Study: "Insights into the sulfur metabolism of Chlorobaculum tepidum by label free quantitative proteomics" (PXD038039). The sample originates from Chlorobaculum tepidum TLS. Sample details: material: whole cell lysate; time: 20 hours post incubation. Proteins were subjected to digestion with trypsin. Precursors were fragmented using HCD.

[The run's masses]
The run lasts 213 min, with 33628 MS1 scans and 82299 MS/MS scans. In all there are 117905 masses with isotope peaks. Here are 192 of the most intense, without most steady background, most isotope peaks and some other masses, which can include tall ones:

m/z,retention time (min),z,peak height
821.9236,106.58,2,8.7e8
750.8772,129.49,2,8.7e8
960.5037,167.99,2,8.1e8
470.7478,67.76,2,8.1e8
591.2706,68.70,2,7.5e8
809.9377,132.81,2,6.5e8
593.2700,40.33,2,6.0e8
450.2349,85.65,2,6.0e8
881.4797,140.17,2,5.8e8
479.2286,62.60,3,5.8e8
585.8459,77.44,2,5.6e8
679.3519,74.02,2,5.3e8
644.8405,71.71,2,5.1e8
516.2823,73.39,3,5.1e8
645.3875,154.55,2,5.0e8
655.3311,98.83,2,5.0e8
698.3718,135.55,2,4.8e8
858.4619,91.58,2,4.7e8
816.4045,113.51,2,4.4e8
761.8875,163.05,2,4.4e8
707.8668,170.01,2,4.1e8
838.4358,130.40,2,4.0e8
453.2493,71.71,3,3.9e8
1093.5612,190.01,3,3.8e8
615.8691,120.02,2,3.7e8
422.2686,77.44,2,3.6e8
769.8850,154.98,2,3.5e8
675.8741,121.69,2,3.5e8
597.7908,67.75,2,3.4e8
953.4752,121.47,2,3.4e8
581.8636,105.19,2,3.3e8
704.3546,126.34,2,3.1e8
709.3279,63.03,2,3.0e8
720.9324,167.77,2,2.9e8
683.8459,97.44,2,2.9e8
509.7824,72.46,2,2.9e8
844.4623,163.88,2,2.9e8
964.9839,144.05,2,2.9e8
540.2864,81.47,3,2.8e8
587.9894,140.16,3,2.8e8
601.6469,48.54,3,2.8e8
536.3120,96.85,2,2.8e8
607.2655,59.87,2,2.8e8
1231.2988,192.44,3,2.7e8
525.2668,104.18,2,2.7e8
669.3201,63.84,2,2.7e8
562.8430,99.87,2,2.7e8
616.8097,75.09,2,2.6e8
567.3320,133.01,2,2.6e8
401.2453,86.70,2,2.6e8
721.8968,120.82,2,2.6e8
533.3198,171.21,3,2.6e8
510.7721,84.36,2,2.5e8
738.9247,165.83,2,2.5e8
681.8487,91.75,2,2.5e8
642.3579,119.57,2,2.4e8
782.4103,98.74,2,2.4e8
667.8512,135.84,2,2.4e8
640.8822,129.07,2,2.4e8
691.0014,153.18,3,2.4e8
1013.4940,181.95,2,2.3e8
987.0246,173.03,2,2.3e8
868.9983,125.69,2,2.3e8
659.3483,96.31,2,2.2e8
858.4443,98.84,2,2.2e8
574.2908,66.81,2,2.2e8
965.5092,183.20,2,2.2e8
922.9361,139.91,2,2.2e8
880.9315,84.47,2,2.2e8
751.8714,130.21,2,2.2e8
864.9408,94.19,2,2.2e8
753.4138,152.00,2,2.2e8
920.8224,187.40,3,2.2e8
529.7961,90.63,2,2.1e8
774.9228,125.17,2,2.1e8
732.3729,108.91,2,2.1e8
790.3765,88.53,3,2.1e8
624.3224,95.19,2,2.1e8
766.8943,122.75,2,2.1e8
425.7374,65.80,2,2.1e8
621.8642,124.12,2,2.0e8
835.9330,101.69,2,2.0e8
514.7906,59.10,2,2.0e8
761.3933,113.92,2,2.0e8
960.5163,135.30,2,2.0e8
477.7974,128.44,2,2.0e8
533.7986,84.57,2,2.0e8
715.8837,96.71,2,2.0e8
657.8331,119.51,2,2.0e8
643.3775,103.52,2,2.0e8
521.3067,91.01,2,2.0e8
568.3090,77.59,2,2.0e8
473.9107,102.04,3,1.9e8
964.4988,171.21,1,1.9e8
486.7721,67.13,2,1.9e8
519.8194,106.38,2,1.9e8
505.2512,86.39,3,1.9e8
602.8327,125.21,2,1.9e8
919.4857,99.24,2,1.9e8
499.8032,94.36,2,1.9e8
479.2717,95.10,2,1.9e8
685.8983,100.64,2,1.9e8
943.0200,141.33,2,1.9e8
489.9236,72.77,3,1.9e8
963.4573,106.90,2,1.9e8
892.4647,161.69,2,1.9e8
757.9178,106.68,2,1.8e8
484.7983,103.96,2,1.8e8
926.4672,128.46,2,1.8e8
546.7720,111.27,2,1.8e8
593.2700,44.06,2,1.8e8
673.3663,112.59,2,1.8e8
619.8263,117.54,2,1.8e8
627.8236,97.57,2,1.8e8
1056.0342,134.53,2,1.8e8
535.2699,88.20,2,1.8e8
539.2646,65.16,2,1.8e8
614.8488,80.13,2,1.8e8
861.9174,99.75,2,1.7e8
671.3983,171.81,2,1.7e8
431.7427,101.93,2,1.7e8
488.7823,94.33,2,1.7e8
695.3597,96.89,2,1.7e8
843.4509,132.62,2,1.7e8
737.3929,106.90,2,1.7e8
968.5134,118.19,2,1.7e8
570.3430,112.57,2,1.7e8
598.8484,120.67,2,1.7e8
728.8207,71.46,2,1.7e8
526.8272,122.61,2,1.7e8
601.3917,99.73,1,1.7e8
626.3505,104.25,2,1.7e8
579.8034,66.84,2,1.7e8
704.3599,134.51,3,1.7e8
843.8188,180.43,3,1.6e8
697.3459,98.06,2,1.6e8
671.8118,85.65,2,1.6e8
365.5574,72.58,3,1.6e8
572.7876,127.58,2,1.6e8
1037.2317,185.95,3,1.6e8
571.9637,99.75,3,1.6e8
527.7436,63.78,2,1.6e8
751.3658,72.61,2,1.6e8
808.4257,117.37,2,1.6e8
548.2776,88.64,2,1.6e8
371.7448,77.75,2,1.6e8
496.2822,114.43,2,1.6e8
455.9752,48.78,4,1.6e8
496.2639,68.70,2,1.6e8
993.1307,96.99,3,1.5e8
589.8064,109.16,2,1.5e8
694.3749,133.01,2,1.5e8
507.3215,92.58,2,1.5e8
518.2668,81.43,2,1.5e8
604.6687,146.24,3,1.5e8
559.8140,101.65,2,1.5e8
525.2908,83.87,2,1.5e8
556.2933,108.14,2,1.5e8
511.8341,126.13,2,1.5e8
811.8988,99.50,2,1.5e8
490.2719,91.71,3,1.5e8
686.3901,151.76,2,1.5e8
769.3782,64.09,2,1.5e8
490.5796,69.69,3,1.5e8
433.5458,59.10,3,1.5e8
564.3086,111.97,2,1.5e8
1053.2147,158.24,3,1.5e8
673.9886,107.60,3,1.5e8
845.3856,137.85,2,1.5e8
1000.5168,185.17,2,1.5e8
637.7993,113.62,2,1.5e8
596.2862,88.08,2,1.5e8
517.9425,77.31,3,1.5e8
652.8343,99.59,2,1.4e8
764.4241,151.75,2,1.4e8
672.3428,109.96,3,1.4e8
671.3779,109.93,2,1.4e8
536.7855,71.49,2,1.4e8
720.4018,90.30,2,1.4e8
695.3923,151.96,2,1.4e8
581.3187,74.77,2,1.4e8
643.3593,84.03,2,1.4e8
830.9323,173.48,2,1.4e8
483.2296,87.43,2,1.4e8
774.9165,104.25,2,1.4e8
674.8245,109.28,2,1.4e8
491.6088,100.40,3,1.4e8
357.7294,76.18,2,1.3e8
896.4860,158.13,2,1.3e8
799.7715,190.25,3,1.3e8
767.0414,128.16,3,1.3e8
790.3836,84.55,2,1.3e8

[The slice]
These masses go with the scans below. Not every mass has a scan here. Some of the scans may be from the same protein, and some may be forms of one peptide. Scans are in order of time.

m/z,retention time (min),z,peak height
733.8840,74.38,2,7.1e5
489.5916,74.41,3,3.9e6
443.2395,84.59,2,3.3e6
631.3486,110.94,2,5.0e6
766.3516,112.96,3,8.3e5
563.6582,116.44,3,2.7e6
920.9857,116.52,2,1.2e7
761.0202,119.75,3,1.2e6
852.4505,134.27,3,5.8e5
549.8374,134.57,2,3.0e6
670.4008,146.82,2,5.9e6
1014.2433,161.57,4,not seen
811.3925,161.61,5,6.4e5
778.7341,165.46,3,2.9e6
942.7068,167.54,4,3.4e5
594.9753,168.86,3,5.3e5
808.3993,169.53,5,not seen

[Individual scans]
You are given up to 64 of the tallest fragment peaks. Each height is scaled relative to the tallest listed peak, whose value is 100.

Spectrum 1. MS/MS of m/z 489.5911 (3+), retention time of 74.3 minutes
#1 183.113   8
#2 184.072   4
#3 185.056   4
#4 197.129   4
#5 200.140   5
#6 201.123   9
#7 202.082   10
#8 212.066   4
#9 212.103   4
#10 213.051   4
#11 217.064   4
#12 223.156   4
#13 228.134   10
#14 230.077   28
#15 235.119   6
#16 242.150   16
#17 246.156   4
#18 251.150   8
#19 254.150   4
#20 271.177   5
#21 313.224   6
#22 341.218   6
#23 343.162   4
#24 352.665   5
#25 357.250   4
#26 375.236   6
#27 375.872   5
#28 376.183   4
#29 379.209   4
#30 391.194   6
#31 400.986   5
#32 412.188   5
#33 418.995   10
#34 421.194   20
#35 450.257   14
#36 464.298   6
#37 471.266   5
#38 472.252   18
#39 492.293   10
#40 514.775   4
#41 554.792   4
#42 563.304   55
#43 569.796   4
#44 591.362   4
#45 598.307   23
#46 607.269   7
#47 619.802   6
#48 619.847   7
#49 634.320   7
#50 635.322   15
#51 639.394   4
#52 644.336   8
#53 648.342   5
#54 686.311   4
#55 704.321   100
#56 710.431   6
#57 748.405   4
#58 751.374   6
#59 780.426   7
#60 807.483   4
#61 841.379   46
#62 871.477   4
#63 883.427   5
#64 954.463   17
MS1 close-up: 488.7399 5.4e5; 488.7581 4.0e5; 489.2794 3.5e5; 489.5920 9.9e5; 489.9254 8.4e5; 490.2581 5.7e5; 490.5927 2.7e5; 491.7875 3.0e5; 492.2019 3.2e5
Best candidate: ATVGAIIHPSESER, 0.99
Source protein: Nudix/MutT family protein (CT0931, Q8KDW3)
Assignments: y6 at 704.321; y7 at 841.379; y11^2+ at 598.307; y7^2+ at 421.194; y8 at 954.463; internal-GAI at 242.150; internal-VGA at 228.134; y5 at 607.269; internal-VGAI at 341.218; y3 at 391.194; y6^2+ at 352.665; y7-18^2+ at 412.188; b3-18 at 254.150; y6-18 at 686.311; y10^2+ at 569.796

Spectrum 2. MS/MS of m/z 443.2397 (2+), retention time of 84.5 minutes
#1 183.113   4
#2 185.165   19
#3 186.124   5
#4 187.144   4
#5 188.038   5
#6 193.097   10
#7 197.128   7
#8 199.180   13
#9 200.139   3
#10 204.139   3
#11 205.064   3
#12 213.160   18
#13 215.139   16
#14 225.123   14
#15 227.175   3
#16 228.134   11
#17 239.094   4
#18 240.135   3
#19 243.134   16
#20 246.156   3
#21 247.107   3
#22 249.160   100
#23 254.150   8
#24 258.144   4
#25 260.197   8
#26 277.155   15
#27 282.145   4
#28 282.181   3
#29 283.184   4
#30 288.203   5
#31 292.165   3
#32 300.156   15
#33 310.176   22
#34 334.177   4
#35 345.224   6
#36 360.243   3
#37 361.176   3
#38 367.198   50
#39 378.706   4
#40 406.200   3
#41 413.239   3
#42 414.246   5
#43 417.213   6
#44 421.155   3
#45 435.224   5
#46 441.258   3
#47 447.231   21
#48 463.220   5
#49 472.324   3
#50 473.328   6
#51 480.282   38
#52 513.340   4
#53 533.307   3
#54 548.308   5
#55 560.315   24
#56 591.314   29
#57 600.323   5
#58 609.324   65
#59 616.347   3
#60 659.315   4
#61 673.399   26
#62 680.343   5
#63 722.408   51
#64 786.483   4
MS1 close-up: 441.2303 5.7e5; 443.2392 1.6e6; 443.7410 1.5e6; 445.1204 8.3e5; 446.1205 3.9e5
Best candidate: YLELGYK, 0.99
Source protein: 6-phosphogluconolactonase (pgl, Q8KBB8)
Assignments: a2 at 249.160; y5 at 609.324; y6 at 722.408; y3 at 367.198; y4 at 480.282; y5-18 at 591.314; y2 at 310.176; internal-LE-28 at 215.139; internal-LE at 243.134; b2 at 277.155; internal-ELG at 300.156; internal-LE-18 at 225.123; internal-ELGY at 463.220; internal-ELG-18 at 282.145; internal-LGY at 334.177; y2-18 at 292.165; internal-LELG at 413.239; b3 at 406.200

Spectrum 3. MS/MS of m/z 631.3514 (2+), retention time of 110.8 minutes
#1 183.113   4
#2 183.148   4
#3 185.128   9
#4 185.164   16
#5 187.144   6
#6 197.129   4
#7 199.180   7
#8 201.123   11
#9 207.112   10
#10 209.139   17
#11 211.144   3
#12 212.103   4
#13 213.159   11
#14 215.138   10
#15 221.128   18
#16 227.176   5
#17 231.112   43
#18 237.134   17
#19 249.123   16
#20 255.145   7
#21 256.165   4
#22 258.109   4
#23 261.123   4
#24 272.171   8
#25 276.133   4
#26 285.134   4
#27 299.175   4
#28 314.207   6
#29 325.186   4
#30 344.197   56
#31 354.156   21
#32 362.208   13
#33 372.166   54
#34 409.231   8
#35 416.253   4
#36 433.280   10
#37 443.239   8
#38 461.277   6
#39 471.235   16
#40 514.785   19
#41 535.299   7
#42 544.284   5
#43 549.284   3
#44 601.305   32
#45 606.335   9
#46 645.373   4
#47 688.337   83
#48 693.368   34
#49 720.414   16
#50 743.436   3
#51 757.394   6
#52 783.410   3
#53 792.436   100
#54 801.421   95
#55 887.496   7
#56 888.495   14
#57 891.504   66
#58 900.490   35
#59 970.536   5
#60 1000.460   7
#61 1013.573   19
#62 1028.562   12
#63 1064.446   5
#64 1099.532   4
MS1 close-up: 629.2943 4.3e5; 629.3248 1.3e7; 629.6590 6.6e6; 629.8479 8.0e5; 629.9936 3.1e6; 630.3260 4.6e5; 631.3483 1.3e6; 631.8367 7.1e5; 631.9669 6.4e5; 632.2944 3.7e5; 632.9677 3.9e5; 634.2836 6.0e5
Best candidate: FTLVLSGGNTPR, 0.99
Source protein: 6-phosphogluconolactonase (pgl, Q8KBB8)
Assignments: y8 at 801.421; y7 at 688.337; b3-18 at 344.197; b2-18 at 231.112; y9 at 900.490; y6 at 601.305; y10 at 1013.573; a2 at 221.128; internal-LV-28 at 185.164; b2 at 249.123; b3 at 362.208; internal-LV at 213.159; internal-LS at 201.123; internal-TL at 215.138; a4 at 433.280; y2 at 272.171; y2-17 at 255.145; internal-TLV at 314.207; b4 at 461.277; internal-TL-28 at 187.144; y5 at 544.284; internal-TL-18 at 197.129; internal-LS-18 at 183.113; y8-18 at 783.410
Likely co-fragmented peptide: SFHVVSAGFGVR/2 at m/z 631.84, with b3 at 372.166; b4 at 471.235; y5 at 535.299; y6 at 606.335; y7 at 693.368; y8 at 792.436; y9 at 891.504; y10 at 1028.562

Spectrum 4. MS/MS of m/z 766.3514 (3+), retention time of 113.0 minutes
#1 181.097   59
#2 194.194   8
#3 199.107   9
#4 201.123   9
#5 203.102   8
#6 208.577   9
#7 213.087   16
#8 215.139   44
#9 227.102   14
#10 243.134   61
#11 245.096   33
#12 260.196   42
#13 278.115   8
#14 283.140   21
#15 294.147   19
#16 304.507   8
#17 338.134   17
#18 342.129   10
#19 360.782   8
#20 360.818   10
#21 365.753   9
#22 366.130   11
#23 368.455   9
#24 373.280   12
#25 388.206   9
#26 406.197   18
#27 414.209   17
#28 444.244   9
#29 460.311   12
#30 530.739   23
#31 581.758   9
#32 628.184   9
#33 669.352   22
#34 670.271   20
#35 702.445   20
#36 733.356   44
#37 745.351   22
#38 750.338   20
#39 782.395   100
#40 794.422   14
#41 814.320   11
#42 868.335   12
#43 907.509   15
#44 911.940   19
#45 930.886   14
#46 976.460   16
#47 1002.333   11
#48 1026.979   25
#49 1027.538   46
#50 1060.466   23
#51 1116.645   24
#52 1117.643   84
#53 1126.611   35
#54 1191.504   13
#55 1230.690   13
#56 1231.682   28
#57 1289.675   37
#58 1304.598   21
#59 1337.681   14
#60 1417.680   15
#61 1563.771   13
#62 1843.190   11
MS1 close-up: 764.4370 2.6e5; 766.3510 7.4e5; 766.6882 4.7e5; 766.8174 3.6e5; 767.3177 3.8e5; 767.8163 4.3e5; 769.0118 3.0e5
Best candidate: M(ox)PTESGDPEADAQRYEMLLK, 0.90
Source protein: 6-phosphogluconolactonase (pgl, Q8KBB8)
Assignments: y13^2+ at 782.395; b2-64 at 181.097; y2 at 260.196; b2 at 245.096; y18^2+ at 1026.979; y11^2+ at 669.352; b7-64 at 670.271; y16^2+ at 911.940; y17^2+ at 976.460; y11 at 1337.681; y13 at 1563.771; y3 at 373.280; internal-DPE at 342.129

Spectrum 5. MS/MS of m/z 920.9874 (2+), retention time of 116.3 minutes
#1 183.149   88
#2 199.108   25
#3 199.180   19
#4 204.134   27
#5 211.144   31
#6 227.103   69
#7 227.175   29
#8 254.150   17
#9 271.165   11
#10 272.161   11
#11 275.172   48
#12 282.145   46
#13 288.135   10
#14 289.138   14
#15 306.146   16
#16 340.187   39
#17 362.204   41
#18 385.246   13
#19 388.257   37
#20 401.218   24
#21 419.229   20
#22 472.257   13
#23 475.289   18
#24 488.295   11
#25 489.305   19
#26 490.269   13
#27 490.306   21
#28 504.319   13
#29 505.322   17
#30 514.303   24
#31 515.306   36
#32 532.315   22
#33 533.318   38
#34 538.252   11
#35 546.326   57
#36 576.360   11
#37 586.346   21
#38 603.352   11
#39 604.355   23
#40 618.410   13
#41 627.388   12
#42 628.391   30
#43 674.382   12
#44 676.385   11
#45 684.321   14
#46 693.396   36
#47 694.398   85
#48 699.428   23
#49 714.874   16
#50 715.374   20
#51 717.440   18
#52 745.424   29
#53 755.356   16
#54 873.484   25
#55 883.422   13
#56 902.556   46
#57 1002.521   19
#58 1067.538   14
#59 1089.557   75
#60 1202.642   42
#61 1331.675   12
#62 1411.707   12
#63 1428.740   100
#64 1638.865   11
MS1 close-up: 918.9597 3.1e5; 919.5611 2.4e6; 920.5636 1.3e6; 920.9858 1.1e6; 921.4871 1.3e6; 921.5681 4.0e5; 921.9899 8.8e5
Best candidate: TTPLPELSEQAQALSQK, 0.99
Source protein: Carbamoyl-phosphate synthase, large subunit (carB2, Q8KC34)
Assignments: y13 at 1428.740; y10 at 1089.557; y5 at 546.326; y2 at 275.172; b3-18 at 282.145; y11 at 1202.642; y3 at 362.204; internal-LPE at 340.187; y7 at 745.424; y8 at 873.484; y13^2+ isotope at 715.374; y9 at 1002.521; y4 at 475.289; y13^2+ at 714.874; internal-PELSEQ at 684.321; y12 at 1331.675; y13-17 at 1411.707; y6 at 674.382; a3 at 272.161; y15 at 1638.865

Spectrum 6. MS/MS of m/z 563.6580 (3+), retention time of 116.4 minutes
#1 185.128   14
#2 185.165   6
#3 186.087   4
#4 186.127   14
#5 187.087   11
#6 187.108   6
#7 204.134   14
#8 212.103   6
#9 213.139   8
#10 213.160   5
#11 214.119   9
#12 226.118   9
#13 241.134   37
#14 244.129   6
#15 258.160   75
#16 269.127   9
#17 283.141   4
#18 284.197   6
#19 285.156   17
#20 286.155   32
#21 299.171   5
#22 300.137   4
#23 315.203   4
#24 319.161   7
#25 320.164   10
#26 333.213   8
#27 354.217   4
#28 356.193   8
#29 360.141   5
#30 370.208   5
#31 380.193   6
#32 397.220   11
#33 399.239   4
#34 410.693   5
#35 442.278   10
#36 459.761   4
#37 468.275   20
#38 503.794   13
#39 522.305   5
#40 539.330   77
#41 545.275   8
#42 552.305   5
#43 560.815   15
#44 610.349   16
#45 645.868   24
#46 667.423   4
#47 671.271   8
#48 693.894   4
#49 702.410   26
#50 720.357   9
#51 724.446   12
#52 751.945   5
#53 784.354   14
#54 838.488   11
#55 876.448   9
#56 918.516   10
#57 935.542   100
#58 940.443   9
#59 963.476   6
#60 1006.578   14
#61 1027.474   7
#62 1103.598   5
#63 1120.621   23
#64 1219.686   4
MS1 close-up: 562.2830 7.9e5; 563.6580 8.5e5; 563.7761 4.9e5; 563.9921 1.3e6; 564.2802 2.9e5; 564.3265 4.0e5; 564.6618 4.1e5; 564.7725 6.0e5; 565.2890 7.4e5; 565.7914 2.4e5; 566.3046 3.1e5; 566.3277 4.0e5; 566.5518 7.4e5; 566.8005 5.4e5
Best candidate: WVIAVNAPNGKPPGIR, 0.99
Source protein: 6-phosphogluconolactonase (pgl, Q8KBB8)
Assignments: y9 at 935.542; y5 at 539.330; a2 at 258.160; b2 at 286.155; y14^2+ at 702.410; y13^2+ at 645.868; y11 at 1120.621; y9^2+ at 468.275; internal-AVN at 285.156; y12^2+ at 610.349; y11^2+ at 560.815; y10 at 1006.578; internal-IA at 185.128; y10^2+ at 503.794; y7 at 724.446; internal-PNGK at 397.220; y8 at 838.488; y4 at 442.278; y9-17 at 918.516; internal-VN at 214.119; internal-AVNA at 356.193; internal-VIA at 284.197; internal-PN at 212.103; internal-VI-28 at 185.165; y15^2+ at 751.945; internal-VI at 213.160; y11-17^2+ at 552.305; y11-17 at 1103.598; y5-17 at 522.305; internal-NA at 186.087; y12 at 1219.686; y14-17^2+ at 693.894; b3 at 399.239; y6 at 667.423; internal-NAP at 283.141; y9-17^2+ at 459.761; y7-17^2+ at 354.217

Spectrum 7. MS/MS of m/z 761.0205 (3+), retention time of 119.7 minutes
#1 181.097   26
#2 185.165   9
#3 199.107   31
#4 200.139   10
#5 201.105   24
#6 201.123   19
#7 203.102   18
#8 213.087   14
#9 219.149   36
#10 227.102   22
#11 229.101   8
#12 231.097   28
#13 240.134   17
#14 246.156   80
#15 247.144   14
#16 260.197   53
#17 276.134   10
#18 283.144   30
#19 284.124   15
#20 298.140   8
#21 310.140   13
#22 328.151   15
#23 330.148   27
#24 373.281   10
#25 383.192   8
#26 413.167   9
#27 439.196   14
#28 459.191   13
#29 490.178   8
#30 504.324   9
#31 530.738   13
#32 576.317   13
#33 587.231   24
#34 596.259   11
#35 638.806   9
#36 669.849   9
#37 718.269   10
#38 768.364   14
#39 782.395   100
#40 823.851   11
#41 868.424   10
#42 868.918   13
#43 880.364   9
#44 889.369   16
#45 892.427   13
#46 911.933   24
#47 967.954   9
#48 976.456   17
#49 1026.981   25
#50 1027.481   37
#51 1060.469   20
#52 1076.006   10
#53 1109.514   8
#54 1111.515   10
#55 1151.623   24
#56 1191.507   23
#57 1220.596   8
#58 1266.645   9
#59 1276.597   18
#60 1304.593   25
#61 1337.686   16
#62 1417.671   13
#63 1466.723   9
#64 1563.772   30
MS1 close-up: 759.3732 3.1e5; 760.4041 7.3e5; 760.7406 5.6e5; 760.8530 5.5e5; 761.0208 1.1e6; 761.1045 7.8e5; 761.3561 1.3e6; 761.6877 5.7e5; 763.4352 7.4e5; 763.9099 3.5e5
Relative to scan 4, this peptide measures about 15.99 Da lighter. The peaks in common include scan 4's y2, y3, y11, y13, y13^2+, y16^2+, y17^2+ and y18^2+. Shifted by that mass: that scan's b2 to 229.101.
Best candidate: MPTESGDPEADAQRYEMLLK, 0.99
Source protein: 6-phosphogluconolactonase (pgl, Q8KBB8)
Assignments: y13^2+ at 782.395; y2 at 260.197; y18^2+ isotope at 1027.481; y13 at 1563.772; b3 at 330.148; y18^2+ at 1026.981; internal-PTESGD at 587.231; y16^2+ at 911.933; y9 at 1151.623; a2 at 201.105; y17^2+ at 976.456; b16^2+ at 889.369; y11 at 1337.686; internal-PTE at 328.151; internal-PTE-18 at 310.140; b4 at 459.191; y9^2+ at 576.317; y3 at 373.281; y15^2+ at 868.424; b7 at 718.269; b16-18^2+ at 880.364; y4 at 504.324; y10 at 1266.645; y12 at 1466.723; internal-DPEA at 413.167; internal-PEA at 298.140; b2 at 229.101

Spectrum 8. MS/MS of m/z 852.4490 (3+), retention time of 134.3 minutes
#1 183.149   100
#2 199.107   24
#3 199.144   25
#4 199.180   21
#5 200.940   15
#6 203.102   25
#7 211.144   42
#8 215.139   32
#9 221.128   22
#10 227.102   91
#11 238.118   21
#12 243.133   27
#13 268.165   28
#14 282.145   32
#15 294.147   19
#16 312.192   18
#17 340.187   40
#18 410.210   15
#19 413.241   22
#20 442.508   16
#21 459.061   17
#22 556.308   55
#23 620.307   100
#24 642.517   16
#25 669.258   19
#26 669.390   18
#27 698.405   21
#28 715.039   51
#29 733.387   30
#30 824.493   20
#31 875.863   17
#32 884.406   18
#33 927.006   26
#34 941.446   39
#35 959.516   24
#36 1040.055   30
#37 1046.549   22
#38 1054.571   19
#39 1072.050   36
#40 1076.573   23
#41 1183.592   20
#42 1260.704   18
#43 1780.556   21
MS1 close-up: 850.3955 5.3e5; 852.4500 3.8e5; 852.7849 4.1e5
Relative to scan 5, the neutral mass is about 714.36 Da heavier. Moved by the same mass, divided by the ion's charge: scan 5's y3 to 1076.573 (y10 here), y5 to 1260.704 (y12 here), y13^2+ to 1072.050 (y20^2+ here).
Best candidate: TTPLPELSEQAQALSQKLPASAM(ox)K, 0.90
Source protein: Carbamoyl-phosphate synthase, large subunit (carB2, Q8KC34)
Assignments: y6 at 620.307; y6-64 at 556.308; internal-LPE at 340.187; y20^2+ at 1072.050; b3-18 at 282.145; y20-64^2+ at 1040.055; y7 at 733.387; b2 at 203.102; b18-18^2+ at 959.516; y10 at 1076.573; b4 at 413.241; y2 at 294.147; internal-TPL at 312.192; y7-64 at 669.390; y12 at 1260.704

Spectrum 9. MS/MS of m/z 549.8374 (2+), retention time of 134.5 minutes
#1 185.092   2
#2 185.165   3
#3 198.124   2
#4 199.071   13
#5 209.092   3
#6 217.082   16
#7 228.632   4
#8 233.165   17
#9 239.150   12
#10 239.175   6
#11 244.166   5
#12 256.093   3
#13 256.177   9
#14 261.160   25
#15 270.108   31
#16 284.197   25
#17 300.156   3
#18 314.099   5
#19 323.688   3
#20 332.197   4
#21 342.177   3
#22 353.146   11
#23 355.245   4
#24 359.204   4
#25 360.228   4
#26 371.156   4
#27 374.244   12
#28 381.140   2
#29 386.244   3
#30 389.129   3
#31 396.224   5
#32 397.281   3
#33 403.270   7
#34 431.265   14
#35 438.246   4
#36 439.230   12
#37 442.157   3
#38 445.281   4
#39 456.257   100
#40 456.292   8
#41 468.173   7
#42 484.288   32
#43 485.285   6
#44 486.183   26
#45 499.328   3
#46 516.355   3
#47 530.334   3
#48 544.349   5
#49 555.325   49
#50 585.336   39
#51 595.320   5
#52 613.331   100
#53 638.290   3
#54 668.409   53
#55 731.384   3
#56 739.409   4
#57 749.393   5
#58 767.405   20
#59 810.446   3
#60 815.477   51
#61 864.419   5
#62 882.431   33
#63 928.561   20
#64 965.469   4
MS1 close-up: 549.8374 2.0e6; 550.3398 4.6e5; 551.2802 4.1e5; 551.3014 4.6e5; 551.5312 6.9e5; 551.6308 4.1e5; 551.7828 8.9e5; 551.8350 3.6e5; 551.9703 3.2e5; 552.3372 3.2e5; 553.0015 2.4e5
Best candidate: AVLFLVPPSR, 0.99
Source protein: 6-phosphogluconolactonase (pgl, Q8KBB8)
Assignments: y4 at 456.257; y6 at 668.409; y7 at 815.477; y5 at 555.325; b3 at 284.197; y8 at 928.561; b4 at 431.265; internal-LFL at 374.244; y4-17 at 439.230; a4 at 403.270; b5 at 544.349; y4-18 at 438.246; internal-VLF at 360.228; y3 at 359.204; a5 at 516.355; y3-17 at 342.177

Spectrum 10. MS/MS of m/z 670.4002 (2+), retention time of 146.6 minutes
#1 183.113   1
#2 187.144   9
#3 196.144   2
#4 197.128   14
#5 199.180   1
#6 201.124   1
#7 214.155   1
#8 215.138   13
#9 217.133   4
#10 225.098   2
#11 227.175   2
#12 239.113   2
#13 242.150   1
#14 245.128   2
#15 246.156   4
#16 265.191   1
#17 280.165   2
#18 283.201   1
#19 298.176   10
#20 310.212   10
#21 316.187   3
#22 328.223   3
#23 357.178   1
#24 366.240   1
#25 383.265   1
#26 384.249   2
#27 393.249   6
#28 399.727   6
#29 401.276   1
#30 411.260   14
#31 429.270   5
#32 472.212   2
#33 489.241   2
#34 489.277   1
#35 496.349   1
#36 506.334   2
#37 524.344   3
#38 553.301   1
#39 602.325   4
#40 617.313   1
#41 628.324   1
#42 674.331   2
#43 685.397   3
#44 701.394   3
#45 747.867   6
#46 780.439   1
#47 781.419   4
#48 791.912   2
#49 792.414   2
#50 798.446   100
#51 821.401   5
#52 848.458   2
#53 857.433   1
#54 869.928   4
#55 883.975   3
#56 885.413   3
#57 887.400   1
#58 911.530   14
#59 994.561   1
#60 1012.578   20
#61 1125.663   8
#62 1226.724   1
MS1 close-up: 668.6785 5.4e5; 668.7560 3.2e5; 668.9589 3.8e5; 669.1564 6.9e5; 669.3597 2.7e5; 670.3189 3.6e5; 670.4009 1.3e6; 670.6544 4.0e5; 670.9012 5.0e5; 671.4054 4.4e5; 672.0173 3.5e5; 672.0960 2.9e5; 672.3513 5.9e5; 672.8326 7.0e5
Best candidate: LTLTLPVINEAR, 0.99
Source protein: 6-phosphogluconolactonase (pgl, Q8KBB8)
Assignments: y7 at 798.446; y9 at 1012.578; b4-18 at 411.260; b2-18 at 197.128; y8 at 911.530; b2 at 215.138; b3-18 at 310.212; internal-TLT-18 at 298.176; a2 at 187.144; y10 at 1125.663; y7^2+ at 399.727; b4 at 429.270; y7-17 at 781.419; y5 at 602.325; y2 at 246.156; internal-TLT at 316.187; y6 at 701.394; b5-18 at 524.344; b3 at 328.223; y4 at 489.241; y4-17 at 472.212; internal-INE at 357.178; y7-18 at 780.439; a4 at 401.276; internal-PVINE at 553.301; y9-18 at 994.561

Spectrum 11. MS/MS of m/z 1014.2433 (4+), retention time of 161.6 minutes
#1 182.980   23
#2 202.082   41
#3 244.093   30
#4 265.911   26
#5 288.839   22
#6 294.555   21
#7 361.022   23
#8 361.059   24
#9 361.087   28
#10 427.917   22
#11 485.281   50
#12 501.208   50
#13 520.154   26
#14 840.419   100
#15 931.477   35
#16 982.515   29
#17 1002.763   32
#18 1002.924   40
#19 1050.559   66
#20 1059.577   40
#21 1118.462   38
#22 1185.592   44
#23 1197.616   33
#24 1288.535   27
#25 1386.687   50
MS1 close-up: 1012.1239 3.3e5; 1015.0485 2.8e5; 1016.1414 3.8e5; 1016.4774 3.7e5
Best candidate: NSNNAPPSFDLILLGLGDDGHTASLM(ox)PDDKGALEEKER via the M+1 peak, 0.55
Source protein: 6-phosphogluconolactonase (pgl, Q8KBB8), if the peptide is right
Assignments: y12 at 1386.687; b5 at 501.208; b2 at 202.082; y9 at 1059.577; y8 at 931.477

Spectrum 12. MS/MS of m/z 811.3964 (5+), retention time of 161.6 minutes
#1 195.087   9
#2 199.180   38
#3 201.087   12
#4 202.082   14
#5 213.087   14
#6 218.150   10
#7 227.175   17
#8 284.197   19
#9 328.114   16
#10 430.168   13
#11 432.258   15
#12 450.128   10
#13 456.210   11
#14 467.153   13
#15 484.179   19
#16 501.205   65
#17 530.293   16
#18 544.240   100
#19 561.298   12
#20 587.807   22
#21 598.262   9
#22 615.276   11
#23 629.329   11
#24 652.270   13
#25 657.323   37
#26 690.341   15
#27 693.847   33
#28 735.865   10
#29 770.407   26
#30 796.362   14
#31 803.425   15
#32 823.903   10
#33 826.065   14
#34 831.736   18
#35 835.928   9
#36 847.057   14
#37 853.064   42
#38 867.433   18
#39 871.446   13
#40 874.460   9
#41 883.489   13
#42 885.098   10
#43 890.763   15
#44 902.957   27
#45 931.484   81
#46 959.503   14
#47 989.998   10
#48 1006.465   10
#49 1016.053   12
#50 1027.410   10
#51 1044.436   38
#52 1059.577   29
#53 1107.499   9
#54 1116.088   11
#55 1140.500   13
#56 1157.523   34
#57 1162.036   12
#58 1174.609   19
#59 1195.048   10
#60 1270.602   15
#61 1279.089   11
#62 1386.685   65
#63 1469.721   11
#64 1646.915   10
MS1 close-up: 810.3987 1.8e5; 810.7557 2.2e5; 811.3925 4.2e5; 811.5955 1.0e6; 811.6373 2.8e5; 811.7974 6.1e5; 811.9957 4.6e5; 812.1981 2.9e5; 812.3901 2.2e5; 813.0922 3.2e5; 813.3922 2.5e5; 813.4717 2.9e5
Best candidate: NSNNAPPSFDLILLGLGDDGHTASLM(ox)PDDKGALEEKER, 0.99
Source protein: 6-phosphogluconolactonase (pgl, Q8KBB8)
Assignments: internal-PPSFD at 544.240; y8 at 931.484; b5 at 501.205; y12 at 1386.685; y24^3+ at 853.064; internal-LI-28 at 199.180; b10 at 1044.436; internal-PPSFDL at 657.323; b11 at 1157.523; y12^2+ at 693.847; y9 at 1059.577; y10^2+ at 587.807; y10 at 1174.609; internal-LLG at 284.197; b5-17 at 484.179; internal-LI at 227.175; internal-PDD at 328.114; y9^2+ at 530.293; y6 at 803.425; b12 at 1270.602; y25^3+ at 890.763; y5 at 690.341; y3 at 432.258; b2 at 202.082; internal-PD at 213.087; y22^3+ at 796.362; b4 at 430.168; b11-17 at 1140.500; y4 at 561.298; internal-PDDK at 456.210; y13-64 at 1469.721; y24^2+ at 1279.089; b10-17 at 1027.410; y14^2+ at 823.903; y7 at 874.460; b6 at 598.262; internal-GH at 195.087

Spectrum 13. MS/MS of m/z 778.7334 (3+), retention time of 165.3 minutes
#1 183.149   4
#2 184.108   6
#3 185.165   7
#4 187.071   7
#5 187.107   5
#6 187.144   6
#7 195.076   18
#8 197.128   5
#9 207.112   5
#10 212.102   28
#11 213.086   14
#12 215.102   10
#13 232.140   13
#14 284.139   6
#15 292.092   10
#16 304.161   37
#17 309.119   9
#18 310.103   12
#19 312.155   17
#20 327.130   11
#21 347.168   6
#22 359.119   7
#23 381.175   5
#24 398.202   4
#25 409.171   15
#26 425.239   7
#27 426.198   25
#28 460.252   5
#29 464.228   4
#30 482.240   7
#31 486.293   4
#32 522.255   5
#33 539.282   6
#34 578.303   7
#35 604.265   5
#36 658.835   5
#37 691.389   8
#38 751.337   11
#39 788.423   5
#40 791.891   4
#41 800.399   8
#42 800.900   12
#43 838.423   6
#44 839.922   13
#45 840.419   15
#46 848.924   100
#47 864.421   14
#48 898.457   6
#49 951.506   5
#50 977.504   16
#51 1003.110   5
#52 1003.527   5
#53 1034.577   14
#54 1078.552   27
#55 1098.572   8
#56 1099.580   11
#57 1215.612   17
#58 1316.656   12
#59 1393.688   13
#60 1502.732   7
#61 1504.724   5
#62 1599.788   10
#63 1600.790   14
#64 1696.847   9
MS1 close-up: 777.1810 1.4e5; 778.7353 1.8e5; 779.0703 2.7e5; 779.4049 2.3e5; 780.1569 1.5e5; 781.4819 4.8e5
Best candidate: NPDVIVPPWTHTLLFQGDER, 0.99
Source protein: 6-phosphogluconolactonase (pgl, Q8KBB8)
Assignments: y14^2+ at 848.924; y2 at 304.161; b2 at 212.102; y9 at 1078.552; b4 at 426.198; b2-17 at 195.076; y10 at 1215.612; internal-PDV at 312.155; y8 at 977.504; b4-17 at 409.171; y14-17^2+ at 840.419; internal-PD at 213.086; y7 at 864.421; y13 isotope at 1600.790; y14-18^2+ at 839.922; y11 at 1316.656; y13^2+ isotope at 800.900; b3-17 at 310.103; y6 at 751.337; b3 at 327.130; y13 at 1599.788; internal-DV at 215.102; b3-18 at 309.119; y14 at 1696.847; y13^2+ at 800.399; y12 at 1502.732; internal-PDVI at 425.239; internal-PPWT at 482.240; internal-PW at 284.139; b5 at 539.282; a2 at 184.108; y15^2+ at 898.457; internal-VP at 197.128; y5 at 604.265; internal-DV-28 at 187.107; b5-17 at 522.255; y11^2+ at 658.835; a4 at 398.202; y13-17^2+ at 791.891

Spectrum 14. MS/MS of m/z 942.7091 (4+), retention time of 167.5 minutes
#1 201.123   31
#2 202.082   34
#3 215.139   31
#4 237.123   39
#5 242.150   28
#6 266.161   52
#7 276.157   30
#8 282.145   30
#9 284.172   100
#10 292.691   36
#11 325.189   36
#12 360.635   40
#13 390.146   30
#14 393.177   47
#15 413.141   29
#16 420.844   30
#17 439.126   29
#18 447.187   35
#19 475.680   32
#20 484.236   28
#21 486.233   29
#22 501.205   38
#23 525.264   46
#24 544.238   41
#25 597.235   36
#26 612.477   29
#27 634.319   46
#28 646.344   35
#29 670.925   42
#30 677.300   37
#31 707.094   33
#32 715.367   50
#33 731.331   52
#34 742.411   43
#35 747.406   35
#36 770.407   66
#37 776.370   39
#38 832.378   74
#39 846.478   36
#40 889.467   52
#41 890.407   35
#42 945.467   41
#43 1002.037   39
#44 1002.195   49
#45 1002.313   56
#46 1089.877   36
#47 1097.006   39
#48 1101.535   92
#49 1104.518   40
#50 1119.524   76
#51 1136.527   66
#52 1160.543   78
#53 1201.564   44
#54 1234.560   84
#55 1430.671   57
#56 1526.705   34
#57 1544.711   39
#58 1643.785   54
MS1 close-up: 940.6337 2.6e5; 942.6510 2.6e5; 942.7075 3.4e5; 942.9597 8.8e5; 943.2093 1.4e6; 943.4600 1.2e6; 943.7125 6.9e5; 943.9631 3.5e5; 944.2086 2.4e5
Relative to scan 12, this peptide measures about 285.14 Da lighter. Shared peaks include scan 12's b2 and b5. Moved by the same mass, divided by the ion's charge: that scan's y4 to 276.157 (y2 here), y8 to 646.344 (y6 here), y10 to 889.467 (y8 here), y12 to 1101.535 (y10 here), y24^2+ to 1136.527 (y22^2+ here).
Best candidate: NSNNAPPSFDLILLGLGDDGHTASLM(ox)PDDKGALEEK, 0.60
Source protein: 6-phosphogluconolactonase (pgl, Q8KBB8), if the peptide is right
Assignments: y10 at 1101.535; y22^2+ at 1136.527; y13-18 at 1430.671; y8 at 889.467; internal-PPSFD at 544.238; b5 at 501.205; b7-18 at 677.300; y31^3+ at 1089.877; internal-PSFD at 447.187; y6 at 646.344; b2 at 202.082; y2 at 276.157; internal-PPS at 282.145; b4-17 at 413.141
Likely co-fragmented peptide: IGATYQLVQNM(ox)TLGATYFHVNPVDSSLTGSTSDHK/4 at m/z 942.96, with b3 at 242.150; y2 at 284.172; y4 at 486.233; b6 at 634.319; y7 at 731.331; b7 at 747.406; y8 at 832.378; b8 at 846.478; y9 at 945.467; y11 at 1119.524; y12 at 1234.560; y16 at 1643.785

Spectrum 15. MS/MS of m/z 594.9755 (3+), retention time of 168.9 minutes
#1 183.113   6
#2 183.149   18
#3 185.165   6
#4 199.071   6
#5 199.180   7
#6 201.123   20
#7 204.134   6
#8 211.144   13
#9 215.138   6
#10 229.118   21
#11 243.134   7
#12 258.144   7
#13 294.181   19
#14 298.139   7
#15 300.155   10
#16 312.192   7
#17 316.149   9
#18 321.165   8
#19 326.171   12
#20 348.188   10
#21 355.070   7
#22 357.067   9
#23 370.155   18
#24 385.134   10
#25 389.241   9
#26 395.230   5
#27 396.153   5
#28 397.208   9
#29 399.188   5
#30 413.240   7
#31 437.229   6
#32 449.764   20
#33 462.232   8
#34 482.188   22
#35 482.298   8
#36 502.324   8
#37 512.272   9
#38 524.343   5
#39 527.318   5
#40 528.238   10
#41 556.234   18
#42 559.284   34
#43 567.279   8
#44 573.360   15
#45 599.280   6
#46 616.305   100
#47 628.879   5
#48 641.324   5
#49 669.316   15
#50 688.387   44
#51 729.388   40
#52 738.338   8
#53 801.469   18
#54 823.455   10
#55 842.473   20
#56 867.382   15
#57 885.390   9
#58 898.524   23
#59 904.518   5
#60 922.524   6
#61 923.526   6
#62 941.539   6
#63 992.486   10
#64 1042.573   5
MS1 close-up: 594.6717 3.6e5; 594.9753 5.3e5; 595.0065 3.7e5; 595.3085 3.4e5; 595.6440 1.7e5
Best candidate: MTHWISEPLDALLEK, 0.99
Source protein: 6-phosphogluconolactonase (pgl, Q8KBB8)
Assignments: y6 at 688.387; y8 at 898.524; y8^2+ at 449.764; b3 at 370.155; y7 at 801.469; b4 at 556.234; b5 at 669.316; b7-18 at 867.382; y5 at 573.360; internal-PLD at 326.171; a4 at 528.238; internal-LDA at 300.155; b7 at 885.390; internal-PLDA at 397.208; y3 at 389.241; b6-18 at 738.338; y4 at 502.324; internal-LDAL at 413.240; y2-18 at 258.144; internal-HWI at 437.229; a5 at 641.324

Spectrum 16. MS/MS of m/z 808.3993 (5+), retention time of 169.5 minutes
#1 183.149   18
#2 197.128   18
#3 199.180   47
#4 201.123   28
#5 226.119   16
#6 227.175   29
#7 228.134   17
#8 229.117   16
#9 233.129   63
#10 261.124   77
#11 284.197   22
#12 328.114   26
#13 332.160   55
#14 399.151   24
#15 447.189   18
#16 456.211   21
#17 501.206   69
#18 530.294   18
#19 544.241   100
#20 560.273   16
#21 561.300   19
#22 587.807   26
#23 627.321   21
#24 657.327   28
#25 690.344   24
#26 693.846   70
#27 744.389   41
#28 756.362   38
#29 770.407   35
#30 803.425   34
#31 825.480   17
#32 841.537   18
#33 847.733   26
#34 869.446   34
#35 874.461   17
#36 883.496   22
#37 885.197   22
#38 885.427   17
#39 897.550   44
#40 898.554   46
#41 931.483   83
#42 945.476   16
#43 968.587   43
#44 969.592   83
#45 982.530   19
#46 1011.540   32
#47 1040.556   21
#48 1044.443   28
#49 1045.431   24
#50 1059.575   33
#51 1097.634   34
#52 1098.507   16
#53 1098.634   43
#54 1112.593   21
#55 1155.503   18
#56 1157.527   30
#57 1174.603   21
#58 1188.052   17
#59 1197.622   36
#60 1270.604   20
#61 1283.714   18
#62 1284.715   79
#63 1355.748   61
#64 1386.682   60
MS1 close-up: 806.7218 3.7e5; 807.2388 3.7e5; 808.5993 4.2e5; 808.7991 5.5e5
Best candidate: NSNNAPPSFDLILLGLGDDGHTASLMPDDKGALEEKER via the M+1 peak, 0.90
Source protein: 6-phosphogluconolactonase (pgl, Q8KBB8)
Assignments: internal-PPSFD at 544.241; y8 at 931.483; y12^2+ at 693.846; b5 at 501.206; y12 at 1386.682; internal-PSF at 332.160; y6 at 803.425; y9 at 1059.575; b11 at 1157.527; b10 at 1044.443; internal-PPSFDL at 657.327; internal-PDD at 328.114; y24^3+ at 847.733; y10^2+ at 587.807; y5 at 690.344; internal-LLG at 284.197; internal-PDDK at 456.211; y10 at 1174.603; b12 at 1270.604; y4 at 561.300; y9^2+ at 530.294; internal-PSFD at 447.189; internal-GLG at 228.134; y7 at 874.461; y25^3+ at 885.427; internal-PSFDL at 560.273; y17^2+ at 945.476

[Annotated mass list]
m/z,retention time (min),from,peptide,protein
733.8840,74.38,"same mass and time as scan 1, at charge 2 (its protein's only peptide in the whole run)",ATVGAIIHPSESER,Nudix/MutT family protein (Q8KDW3) (rests on one peptide)
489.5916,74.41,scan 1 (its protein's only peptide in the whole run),ATVGAIIHPSESER,Nudix/MutT family protein (Q8KDW3) (rests on one peptide)
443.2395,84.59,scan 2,YLELGYK,pgl
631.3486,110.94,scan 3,FTLVLSGGNTPR,pgl
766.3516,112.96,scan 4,M(ox)PTESGDPEADAQRYEMLLK,pgl
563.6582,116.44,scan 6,WVIAVNAPNGKPPGIR,pgl
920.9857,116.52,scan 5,TTPLPELSEQAQALSQK,carB2
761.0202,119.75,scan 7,MPTESGDPEADAQRYEMLLK,pgl
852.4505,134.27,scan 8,TTPLPELSEQAQALSQKLPASAM(ox)K,carB2
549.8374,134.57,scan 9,AVLFLVPPSR,pgl
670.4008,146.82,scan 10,LTLTLPVINEAR,pgl
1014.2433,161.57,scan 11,NSNNAPPSFDLILLGLGDDGHTASLM(ox)PDDKGALEEKER via the M+1 peak (uncertain),"pgl, if the peptide is right"
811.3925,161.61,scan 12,NSNNAPPSFDLILLGLGDDGHTASLM(ox)PDDKGALEEKER,pgl
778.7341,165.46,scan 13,NPDVIVPPWTHTLLFQGDER,pgl
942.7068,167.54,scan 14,NSNNAPPSFDLILLGLGDDGHTASLM(ox)PDDKGALEEK (uncertain),"pgl, if the peptide is right"
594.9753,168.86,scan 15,MTHWISEPLDALLEK,pgl
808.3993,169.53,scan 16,NSNNAPPSFDLILLGLGDDGHTASLMPDDKGALEEKER via the M+1 peak,pgl

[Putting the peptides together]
- Scans 2, 3, 4, 6, 7, 9, 10, 12, 13, 15 and 16: 9 peptides of 6-phosphogluconolactonase (pgl, Q8KBB8). These scans cover residues 4-18, 37-48, 63-69, 80-99, 131-150 and 157-232 of its 267 residues. Scans 11 and 14 may belong here too.
- Scans 5 and 8: 2 peptides of Carbamoyl-phosphate synthase, large subunit (carB2, Q8KC34). These scans cover residues 2-25 of its 618 residues.